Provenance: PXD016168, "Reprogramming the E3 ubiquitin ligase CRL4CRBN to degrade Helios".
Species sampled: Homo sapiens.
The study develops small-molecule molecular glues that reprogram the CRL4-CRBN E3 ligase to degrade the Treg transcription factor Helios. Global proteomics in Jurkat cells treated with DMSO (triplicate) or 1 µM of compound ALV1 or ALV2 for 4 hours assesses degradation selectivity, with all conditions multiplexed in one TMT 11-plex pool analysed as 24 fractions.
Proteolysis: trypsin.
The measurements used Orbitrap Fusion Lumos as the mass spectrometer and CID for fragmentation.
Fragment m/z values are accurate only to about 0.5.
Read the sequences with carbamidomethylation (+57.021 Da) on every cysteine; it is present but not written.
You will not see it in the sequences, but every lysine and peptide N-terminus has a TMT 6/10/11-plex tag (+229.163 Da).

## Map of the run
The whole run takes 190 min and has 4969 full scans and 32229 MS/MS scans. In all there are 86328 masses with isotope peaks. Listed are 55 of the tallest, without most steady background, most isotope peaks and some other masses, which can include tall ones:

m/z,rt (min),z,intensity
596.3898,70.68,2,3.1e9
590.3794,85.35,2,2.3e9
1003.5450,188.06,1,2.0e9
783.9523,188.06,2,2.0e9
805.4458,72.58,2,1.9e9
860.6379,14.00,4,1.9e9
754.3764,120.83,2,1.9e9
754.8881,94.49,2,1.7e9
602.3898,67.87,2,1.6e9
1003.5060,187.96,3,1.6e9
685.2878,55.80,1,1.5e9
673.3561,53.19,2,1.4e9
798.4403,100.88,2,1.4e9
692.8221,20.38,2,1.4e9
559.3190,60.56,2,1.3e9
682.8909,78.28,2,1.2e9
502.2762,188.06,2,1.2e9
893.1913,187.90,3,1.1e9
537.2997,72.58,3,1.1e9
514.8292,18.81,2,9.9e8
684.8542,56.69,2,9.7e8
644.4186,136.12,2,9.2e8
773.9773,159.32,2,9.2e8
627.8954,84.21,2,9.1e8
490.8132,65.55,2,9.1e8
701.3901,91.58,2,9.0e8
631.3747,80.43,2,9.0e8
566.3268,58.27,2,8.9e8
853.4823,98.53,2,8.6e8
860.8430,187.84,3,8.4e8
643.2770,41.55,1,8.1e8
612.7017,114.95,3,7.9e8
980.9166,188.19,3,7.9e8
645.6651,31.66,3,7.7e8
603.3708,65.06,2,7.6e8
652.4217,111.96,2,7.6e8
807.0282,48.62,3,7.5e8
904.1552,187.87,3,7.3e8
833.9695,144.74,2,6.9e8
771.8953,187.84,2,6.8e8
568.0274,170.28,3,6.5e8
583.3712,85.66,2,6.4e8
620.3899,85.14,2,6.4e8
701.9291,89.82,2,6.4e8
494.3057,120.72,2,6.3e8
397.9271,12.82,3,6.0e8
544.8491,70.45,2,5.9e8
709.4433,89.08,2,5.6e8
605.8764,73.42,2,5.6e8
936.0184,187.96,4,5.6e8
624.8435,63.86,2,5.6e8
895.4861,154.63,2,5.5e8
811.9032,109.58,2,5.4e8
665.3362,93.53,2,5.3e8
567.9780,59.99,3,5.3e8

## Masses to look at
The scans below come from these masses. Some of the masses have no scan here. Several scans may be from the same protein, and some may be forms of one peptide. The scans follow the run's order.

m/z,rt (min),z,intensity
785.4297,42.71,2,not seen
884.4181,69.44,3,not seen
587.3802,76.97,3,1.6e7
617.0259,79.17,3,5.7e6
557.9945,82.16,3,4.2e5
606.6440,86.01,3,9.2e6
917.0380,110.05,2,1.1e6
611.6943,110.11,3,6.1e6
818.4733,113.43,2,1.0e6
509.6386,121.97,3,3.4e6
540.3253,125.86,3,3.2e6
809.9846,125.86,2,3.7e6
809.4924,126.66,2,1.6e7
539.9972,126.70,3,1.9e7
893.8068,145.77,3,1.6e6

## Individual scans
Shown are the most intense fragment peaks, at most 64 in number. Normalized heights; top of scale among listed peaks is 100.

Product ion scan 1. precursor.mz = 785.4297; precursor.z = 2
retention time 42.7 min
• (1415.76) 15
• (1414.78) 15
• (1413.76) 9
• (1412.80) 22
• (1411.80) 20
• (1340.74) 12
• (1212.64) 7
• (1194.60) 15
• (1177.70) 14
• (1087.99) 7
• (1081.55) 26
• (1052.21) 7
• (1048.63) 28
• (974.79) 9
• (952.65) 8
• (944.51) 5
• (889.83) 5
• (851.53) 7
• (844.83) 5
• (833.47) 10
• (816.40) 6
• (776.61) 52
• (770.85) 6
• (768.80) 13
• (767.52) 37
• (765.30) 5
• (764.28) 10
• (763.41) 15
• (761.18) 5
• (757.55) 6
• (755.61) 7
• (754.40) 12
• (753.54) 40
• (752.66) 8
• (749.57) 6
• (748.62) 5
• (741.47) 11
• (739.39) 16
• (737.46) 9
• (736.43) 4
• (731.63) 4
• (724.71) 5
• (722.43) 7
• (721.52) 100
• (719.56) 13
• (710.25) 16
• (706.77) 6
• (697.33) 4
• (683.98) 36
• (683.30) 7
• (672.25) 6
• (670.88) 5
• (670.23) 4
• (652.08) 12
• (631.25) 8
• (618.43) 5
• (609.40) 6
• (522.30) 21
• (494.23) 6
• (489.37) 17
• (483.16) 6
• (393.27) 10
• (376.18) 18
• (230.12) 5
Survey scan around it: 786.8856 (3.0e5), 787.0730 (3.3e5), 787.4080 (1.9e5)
Candidate: YESQNTELK [0.99]
Protein: Zinc finger protein 768 (ZNF768, Q9H5H4)
Fragment ions: 776.61 precursor-H2O++, 1048.63 y7, 1081.55 b7, 522.30 b2, 376.18 y1, 489.37 y2, 1194.60 b8, 1177.70 y8, 719.56 y4, 833.47 y5, 393.27 b1, 737.46 b4, 851.53 b5, 609.40 b3, 816.40 y5-NH3, 494.23 a2, 618.43 y3, 944.51 y6-NH3

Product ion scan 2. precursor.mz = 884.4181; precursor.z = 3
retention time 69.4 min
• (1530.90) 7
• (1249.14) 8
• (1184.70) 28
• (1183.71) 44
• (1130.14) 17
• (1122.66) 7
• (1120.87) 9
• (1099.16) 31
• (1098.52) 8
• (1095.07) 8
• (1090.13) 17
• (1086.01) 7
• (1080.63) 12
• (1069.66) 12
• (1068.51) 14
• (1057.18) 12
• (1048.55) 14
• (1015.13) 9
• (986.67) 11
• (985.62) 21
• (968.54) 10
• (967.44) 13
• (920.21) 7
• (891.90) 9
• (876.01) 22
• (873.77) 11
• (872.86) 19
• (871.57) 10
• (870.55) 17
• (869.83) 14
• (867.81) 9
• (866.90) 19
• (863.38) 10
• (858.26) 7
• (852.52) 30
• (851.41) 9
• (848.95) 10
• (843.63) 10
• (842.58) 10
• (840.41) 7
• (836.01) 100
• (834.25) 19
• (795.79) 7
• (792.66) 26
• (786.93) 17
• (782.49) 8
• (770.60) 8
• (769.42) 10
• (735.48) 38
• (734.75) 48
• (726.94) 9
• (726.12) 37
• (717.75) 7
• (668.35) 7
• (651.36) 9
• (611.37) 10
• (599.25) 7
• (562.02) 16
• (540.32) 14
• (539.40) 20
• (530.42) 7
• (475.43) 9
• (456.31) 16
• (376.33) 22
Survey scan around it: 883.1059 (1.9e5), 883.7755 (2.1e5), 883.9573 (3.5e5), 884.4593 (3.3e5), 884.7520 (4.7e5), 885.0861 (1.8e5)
Candidate: AYGPYSVTN[+0.9840]CGEHDTTEYK [0.70]
Protein: Tyrosine-protein phosphatase non-receptor type 6 (PTPN6, P29350), if the peptide is right
Fragment ions: 734.75 y10++, 1183.71 b9, 726.12 y10-H2O++, 852.52 y5-H2O, 1184.70 b9 isotope, 792.66 y11++, 376.33 y1, 985.62 y6, 539.40 y2, 870.55 y5, 562.02 y7++, 1068.51 b8, 1057.18 b17++ or y16-H2O++, 986.67 y6 isotope, 871.57 y5 isotope, 769.42 y4, 668.35 y3, 1122.66 y7, 840.41 a6

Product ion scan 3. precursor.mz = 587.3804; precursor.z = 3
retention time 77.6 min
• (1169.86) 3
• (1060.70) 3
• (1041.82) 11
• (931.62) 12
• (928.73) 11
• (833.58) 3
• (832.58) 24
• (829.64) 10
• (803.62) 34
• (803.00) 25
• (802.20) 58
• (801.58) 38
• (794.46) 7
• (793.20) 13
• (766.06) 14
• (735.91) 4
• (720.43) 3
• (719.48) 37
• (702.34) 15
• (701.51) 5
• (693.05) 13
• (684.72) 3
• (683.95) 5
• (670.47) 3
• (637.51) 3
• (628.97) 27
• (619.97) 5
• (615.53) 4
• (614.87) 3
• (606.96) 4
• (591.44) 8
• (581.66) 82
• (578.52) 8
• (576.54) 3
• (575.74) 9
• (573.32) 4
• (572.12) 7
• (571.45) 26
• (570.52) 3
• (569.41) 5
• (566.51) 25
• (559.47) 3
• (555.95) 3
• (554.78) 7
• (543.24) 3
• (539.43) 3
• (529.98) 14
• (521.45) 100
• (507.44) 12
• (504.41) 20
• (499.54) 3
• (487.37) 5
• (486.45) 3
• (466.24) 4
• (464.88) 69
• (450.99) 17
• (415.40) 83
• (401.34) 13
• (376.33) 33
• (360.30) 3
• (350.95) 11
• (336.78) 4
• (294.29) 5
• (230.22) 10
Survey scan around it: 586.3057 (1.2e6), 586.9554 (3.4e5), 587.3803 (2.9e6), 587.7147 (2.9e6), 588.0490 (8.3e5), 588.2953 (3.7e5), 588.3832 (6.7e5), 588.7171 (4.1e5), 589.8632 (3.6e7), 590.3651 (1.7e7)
Candidate: KLEVLQSQK [0.99]
Protein: Tyrosine-protein phosphatase non-receptor type 6 (PTPN6, P29350)
Fragment ions: 521.45 b5++, 415.40 b3++, 581.66 precursor-H2O+++, 464.88 b4++, 801.58 a3, 719.48 y4, 376.33 y1, 628.97 b7++, 832.58 y5, 504.41 y2, 693.05 b8++, 931.62 y6, 1041.82 b5, 928.73 b4, 350.95 b2++, 829.64 b3, 591.44 y3, 619.97 b7-H2O++, 701.51 y4-H2O, 683.95 b8-H2O++, 294.29 b1++, 487.37 y2-NH3, 1169.86 b6, 486.45 y2-H2O, 833.58 y5 isotope, 720.43 y4 isotope, 360.30 y4++, 559.47 a1, 1060.70 y7

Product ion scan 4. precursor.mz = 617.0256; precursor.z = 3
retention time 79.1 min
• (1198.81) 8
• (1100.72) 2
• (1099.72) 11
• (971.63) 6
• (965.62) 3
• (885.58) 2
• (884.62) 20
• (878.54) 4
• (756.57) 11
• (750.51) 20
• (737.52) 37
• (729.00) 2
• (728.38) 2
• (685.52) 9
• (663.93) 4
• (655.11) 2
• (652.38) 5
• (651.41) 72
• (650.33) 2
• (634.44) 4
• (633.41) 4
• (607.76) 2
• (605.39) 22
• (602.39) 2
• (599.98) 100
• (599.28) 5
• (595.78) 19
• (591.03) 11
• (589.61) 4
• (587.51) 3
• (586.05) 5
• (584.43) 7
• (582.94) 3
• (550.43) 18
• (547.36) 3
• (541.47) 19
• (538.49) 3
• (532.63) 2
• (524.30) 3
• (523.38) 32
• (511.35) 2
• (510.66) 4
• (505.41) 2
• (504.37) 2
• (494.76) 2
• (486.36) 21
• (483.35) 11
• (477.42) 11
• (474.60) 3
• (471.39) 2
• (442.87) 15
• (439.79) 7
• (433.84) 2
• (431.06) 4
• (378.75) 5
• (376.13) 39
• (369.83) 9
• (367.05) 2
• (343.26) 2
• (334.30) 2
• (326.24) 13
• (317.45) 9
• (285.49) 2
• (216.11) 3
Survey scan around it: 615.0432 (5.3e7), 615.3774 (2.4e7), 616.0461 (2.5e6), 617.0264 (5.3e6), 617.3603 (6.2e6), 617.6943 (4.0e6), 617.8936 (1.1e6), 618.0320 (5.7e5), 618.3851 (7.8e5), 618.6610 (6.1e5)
Candidate: LQLTAQSQVQM[+15.9949]K [0.99]
Protein: Menin (MEN1, O00255)
Fragment ions: 599.98 b9++, 651.41 y3, 376.13 y4++ or y1, 737.52 b11++, 523.38 y2, 486.36 b7++, 750.51 y4, 884.62 b6, 541.47 b8-H2O++, 550.43 b8++, 442.87 b6++, 326.24 y3++, 483.35 y6++, 1099.72 b8, 756.57 b5, 477.42 b7-H2O++, 591.03 b9-H2O++, 685.52 b4, 1198.81 b9, 584.43 b3, 439.79 y5++, 971.63 b7, 652.38 y3 isotope, 634.44 y3-NH3, 878.54 y5, 663.93 b10++, 965.62 y6, 547.36 y7++, 582.94 y8++, 524.30 y2 isotope, 655.11 b10-H2O++, 885.58 b6 isotope, 433.84 b6-H2O++, 471.39 b2, 343.26 b1, 1100.72 b8 isotope, 505.41 y2-H2O

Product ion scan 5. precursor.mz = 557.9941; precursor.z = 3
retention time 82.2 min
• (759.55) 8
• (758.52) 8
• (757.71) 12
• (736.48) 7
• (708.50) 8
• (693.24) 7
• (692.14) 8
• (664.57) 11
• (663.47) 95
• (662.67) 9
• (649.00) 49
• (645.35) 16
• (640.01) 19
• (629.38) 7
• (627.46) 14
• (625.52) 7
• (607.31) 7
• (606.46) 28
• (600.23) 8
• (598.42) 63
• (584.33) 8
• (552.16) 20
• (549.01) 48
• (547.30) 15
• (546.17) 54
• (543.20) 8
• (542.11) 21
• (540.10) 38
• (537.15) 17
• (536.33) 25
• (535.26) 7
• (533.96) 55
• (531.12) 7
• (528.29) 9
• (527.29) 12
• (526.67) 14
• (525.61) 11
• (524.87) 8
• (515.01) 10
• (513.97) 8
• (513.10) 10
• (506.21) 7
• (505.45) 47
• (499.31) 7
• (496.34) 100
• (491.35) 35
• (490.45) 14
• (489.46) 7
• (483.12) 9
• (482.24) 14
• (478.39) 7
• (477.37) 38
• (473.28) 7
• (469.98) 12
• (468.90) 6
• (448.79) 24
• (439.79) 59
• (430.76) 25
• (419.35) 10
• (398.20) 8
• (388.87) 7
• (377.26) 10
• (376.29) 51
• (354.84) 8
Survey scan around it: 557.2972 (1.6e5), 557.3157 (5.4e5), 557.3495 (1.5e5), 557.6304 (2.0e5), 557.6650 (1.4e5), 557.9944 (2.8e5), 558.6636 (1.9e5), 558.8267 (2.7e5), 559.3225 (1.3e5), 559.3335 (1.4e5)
Candidate: DHILSTLGETK [0.99]
Protein: Transcription regulator protein BACH1 (BACH1, O14867)
Fragment ions: 663.47 y4, 598.42 b9++, 533.96 b8++, 376.29 y1, 649.00 b10++, 505.45 b7++, 477.37 y2, 606.46 y3, 448.79 b6++, 552.16 precursor-H2O+++, 482.24 b2, 377.26 y1 isotope, 708.50 b4, 398.20 b5++, 478.39 y2 isotope, 388.87 y5++, 607.31 y3 isotope

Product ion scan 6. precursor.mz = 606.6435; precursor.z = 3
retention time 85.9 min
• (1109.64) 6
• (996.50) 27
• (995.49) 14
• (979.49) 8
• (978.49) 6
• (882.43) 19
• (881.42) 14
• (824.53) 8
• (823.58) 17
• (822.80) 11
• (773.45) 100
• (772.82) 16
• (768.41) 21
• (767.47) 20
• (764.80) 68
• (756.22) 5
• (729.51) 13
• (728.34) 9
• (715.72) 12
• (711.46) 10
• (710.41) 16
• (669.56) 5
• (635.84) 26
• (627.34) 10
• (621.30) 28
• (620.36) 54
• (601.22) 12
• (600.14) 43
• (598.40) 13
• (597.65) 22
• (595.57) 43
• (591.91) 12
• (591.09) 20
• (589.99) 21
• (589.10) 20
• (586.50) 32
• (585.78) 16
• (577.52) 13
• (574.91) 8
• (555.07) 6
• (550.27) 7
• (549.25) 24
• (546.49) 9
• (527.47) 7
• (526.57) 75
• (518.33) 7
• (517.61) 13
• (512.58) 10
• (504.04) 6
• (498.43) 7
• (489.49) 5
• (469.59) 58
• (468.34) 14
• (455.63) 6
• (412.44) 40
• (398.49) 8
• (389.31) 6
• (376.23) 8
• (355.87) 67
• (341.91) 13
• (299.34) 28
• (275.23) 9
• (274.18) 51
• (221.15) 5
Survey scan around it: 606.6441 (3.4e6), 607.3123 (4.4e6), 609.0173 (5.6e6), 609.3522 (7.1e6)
Candidate: THELLNNFACDVR [0.99]
Protein: Pseudouridylate synthase PUS7L (PUS7L, Q9H0K6)
Fragment ions: 526.57 b7++, 355.87 b4++, 469.59 b6++, 620.36 y5, 274.18 y2, 600.14 b8++, 412.44 b5++, 621.30 y5 isotope, 299.34 b3++, 635.84 b9++, 549.25 y4, 767.47 y6, 823.58 b5, 710.41 b4, 772.82 b11++, 881.42 y7, 995.49 y8, 468.34 b2, 715.72 b10++, 822.80 b12++, 824.53 b5 isotope, 498.43 y8++, 550.27 y4 isotope, 978.49 y8-NH3, 389.31 y3, 555.07 y9++, 489.49 y8-H2O++

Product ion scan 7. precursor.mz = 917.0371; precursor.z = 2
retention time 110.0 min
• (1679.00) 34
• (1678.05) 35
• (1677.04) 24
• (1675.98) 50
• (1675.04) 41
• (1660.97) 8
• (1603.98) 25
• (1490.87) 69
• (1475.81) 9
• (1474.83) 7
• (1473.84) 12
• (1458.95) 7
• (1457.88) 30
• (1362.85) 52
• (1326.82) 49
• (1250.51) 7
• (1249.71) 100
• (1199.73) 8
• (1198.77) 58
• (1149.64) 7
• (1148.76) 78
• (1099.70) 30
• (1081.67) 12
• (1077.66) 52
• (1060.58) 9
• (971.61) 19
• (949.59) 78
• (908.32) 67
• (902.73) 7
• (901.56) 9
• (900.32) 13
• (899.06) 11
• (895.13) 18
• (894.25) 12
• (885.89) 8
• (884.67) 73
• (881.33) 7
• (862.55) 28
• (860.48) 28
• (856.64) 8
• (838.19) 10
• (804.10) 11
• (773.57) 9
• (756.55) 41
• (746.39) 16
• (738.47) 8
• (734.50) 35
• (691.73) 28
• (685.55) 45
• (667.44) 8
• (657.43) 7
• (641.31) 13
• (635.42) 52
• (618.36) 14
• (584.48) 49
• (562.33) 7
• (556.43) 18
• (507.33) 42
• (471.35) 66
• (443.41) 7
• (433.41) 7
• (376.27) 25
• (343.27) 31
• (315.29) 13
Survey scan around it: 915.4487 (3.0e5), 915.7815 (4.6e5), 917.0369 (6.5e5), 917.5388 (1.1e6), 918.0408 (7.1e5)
Compared with scan 4, this peptide measures about 16.00 Da lighter. Recurring here: scan 4's b2, b3, b4, b5, b6, b7, b8 and b9. Moved by the same mass: that scan's y2 to 507.33, y3 to 635.42, y4 to 734.50, y5 to 862.55, y6 to 949.59.
Candidate: LQLTAQSQVQMK [0.99]
Protein: Menin (MEN1, O00255)
Fragment ions: 1249.71 y9, 1148.76 y8, 949.59 y6, 884.67 b6, 1490.87 y11, 908.32 precursor-H2O++, 471.35 b2, 1198.77 b9, 635.42 y3, 1077.66 y7, 1362.85 y10, 584.48 b3, 1326.82 b10, 685.55 b4, 507.33 y2, 756.55 b5, 734.50 y4, 343.27 b1, 1099.70 b8, 1457.88 b11, 862.55 y5, 376.27 y1, 971.61 b7, 556.43 a3, 746.39 y11++, 618.36 y3-NH3, 315.29 a1, 1081.67 b8-H2O, 1473.84 y11-NH3, 1060.58 y7-NH3, 667.44 b4-H2O, 738.47 b5-H2O, 1199.73 b9 isotope, 856.64 a6, 657.43 a4, 1474.83 y11-NH3 isotope, 1458.95 b11 isotope, 443.41 a2, 1149.64 y8 isotope, 1250.51 y9 isotope

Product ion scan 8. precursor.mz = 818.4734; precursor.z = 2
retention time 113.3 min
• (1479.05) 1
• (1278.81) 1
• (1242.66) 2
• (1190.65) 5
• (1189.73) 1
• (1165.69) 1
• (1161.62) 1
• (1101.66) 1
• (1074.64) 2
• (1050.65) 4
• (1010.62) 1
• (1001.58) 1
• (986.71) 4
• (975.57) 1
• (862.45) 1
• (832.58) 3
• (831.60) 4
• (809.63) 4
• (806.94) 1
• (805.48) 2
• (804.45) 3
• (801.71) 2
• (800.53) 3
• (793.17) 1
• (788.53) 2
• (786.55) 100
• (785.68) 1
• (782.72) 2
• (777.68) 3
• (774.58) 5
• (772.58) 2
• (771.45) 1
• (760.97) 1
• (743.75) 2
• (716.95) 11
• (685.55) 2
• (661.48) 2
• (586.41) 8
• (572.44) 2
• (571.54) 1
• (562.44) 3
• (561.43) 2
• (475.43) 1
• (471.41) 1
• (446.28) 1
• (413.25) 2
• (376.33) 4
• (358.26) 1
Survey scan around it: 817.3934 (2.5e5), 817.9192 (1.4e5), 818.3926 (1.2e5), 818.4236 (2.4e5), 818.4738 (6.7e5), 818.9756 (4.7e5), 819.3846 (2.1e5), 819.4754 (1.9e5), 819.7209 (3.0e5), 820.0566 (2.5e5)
Candidate: QLDM[+15.9949]ELVSVK [0.99]
Protein: REST corepressor 1 (RCOR1, Q9UKL0)
Fragment ions: 586.41 b3, 774.58 y5, 376.33 y1, 809.63 precursor-H2O++, 1050.65 y7, 562.44 y3, 1074.64 b7, 661.48 y4, 975.57 b6, 862.45 b5, 475.43 y2, 1161.62 b8

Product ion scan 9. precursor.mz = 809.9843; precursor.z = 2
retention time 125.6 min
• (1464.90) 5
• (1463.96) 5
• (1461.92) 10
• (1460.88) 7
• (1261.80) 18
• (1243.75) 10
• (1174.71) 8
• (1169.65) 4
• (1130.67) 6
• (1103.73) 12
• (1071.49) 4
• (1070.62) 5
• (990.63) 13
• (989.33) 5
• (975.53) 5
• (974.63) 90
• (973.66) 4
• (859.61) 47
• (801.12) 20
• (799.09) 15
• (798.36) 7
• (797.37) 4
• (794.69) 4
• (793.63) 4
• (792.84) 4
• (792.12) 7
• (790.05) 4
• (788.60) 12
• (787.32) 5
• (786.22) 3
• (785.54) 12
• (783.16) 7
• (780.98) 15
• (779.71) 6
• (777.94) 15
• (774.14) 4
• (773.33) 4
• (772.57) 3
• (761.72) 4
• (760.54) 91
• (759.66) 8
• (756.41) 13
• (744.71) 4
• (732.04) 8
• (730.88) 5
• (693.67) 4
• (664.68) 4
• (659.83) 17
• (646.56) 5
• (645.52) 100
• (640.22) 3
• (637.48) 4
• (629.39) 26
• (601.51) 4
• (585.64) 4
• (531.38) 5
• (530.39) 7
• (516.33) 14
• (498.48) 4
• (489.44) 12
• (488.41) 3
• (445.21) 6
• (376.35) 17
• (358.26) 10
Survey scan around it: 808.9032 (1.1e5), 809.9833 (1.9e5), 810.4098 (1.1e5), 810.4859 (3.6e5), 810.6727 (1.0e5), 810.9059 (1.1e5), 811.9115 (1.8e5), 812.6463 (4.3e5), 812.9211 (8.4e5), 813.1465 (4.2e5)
Candidate: QSALMVN[+0.9840]GVLK [0.98]
Protein: SWI/SNF-related matrix-associated actin-dependent regulator of chromatin subfamily A member 4 (SMARCA4, P51532)
Fragment ions: 645.52 y4, 760.54 y5, 974.63 b7, 859.61 y6, 629.39 b4, 801.12 precursor-H2O++, 1261.80 y10, 376.35 y1, 516.33 b3, 990.63 y7, 1103.73 y8, 489.44 y2, 358.26 b1, 1243.75 b10, 1174.71 y9, 445.21 b2, 1130.67 b9, 975.53 b7 isotope, 646.56 y4 isotope, 761.72 y5 isotope, 498.48 b3-H2O, 973.66 y7-NH3, 601.51 a4, 488.41 a3

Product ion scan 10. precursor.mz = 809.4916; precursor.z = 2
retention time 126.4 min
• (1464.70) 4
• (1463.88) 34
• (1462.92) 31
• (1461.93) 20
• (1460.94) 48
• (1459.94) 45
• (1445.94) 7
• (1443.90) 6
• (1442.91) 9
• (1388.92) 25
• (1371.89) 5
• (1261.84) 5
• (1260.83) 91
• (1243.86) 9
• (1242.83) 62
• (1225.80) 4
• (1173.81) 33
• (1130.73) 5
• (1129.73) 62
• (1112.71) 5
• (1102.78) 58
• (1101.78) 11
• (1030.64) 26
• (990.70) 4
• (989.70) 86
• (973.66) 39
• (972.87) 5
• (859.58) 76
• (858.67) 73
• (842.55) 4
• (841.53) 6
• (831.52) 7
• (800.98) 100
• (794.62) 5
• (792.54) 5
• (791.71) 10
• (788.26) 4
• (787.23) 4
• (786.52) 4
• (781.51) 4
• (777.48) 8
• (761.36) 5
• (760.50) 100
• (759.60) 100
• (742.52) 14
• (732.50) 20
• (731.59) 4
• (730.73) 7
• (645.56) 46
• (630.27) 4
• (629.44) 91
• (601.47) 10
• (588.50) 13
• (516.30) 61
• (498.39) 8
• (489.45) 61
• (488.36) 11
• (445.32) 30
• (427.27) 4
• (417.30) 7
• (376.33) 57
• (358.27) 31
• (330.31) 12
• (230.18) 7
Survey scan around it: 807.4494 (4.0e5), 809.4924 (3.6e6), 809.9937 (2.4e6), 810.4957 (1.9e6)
Against scan 9, the neutral mass is about 0.99 Da lighter. The peaks in common include scan 9's b1, b2, b3, b4, y1, y2 and y4.
Candidate: QSALMVNGVLK [0.99]
Protein: SWI/SNF-related matrix-associated actin-dependent regulator of chromatin subfamily A member 4 (SMARCA4, P51532)
Fragment ions: 759.60 y5, 800.98 precursor-H2O++, 629.44 b4, 1260.83 y10, 989.70 y7, 859.58 b6, 858.67 y6, 1129.73 b9, 1242.83 b10, 489.45 y2, 516.30 b3, 1102.78 y8, 376.33 y1, 645.56 y4, 973.66 b7, 1173.81 y9, 358.27 b1, 445.32 b2, 1030.64 b8, 732.50 a5, 742.52 b5-H2O or y5-NH3, 588.50 y3, 330.31 a1, 1101.78 a9, 488.36 a3, 601.47 a4, 498.39 b3-H2O, 417.30 a2, 831.52 a6, 1130.73 b9 isotope, 1112.71 b9-NH3, 1261.84 y10 isotope, 630.27 b4 isotope, 990.70 y7 isotope, 1225.80 b10-NH3, 427.27 b2-H2O

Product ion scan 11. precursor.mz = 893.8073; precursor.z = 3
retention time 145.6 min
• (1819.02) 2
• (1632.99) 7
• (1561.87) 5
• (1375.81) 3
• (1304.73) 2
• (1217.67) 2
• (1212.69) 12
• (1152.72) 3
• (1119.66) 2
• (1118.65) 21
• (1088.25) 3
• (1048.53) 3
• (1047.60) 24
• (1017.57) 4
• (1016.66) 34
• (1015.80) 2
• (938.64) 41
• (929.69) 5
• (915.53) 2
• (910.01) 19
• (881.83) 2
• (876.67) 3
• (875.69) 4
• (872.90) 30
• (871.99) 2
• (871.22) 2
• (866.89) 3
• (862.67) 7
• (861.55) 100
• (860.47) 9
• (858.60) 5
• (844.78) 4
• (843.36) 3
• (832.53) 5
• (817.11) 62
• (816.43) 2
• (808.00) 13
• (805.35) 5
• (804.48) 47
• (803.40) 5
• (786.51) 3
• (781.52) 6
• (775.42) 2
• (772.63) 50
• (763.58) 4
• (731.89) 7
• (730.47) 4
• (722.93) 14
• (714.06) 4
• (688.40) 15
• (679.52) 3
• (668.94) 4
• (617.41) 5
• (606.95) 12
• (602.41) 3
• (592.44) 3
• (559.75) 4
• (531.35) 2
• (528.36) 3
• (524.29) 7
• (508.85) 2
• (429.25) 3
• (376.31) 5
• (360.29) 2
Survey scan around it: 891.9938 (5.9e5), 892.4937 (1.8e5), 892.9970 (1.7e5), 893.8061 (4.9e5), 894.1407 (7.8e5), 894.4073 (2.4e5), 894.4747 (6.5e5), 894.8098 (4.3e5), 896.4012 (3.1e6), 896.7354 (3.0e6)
Candidate: STLAQQGTPVYSVAWGPDSEK [0.99]
Protein: Intraflagellar transport protein 80 homolog (IFT80, Q9P2H3)
Fragment ions: 861.55 y6, 817.11 b14++, 772.63 b13-H2O++, 804.48 y5, 938.64 b16++, 1016.66 b8, 1047.60 y7, 1118.65 y8, 910.01 b15++, 688.40 b11++, 722.93 b12-H2O++, 808.00 b14-H2O++, 606.95 b10++, 1212.69 b10, 862.67 y6 isotope, 731.89 b12++, 1632.99 b14, 781.52 b13++, 858.60 b6, 832.53 y13++, 805.35 y5 isotope, 376.31 y1, 929.69 b16-H2O++, 1561.87 b13, 730.47 b5, 1017.57 b8 isotope, 602.41 b4, 1375.81 b11, 1088.25 b19++, 679.52 b11-H2O++, 786.51 y5-H2O, 1048.53 y7 isotope, 592.44 y3, 1152.72 b20++, 531.35 b3, 1304.73 y10, 1819.02 b15, 1119.66 y8 isotope, 1217.67 y9, 915.53 b7

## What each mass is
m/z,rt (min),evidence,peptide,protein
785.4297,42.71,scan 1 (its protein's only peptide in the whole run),YESQNTELK,ZNF768 (rests on one peptide)
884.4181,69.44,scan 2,AYGPYSVTN[+0.9840]CGEHDTTEYK (uncertain),"PTPN6, if the peptide is right"
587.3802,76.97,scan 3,KLEVLQSQK,PTPN6
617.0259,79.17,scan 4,LQLTAQSQVQM[+15.9949]K,MEN1
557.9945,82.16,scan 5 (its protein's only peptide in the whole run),DHILSTLGETK,BACH1 (rests on one peptide)
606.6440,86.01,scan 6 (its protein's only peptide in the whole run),THELLNNFACDVR,PUS7L (rests on one peptide)
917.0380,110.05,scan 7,LQLTAQSQVQMK,MEN1
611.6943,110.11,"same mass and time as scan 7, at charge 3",LQLTAQSQVQMK,MEN1
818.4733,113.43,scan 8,QLDM[+15.9949]ELVSVK,RCOR1
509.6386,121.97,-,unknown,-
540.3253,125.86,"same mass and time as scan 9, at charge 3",QSALMVN[+0.9840]GVLK,SMARCA4
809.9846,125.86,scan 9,QSALMVN[+0.9840]GVLK,SMARCA4
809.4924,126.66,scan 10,QSALMVNGVLK,SMARCA4
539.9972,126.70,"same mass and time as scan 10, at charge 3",QSALMVNGVLK,SMARCA4
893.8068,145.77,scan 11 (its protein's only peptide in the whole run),STLAQQGTPVYSVAWGPDSEK,IFT80 (rests on one peptide)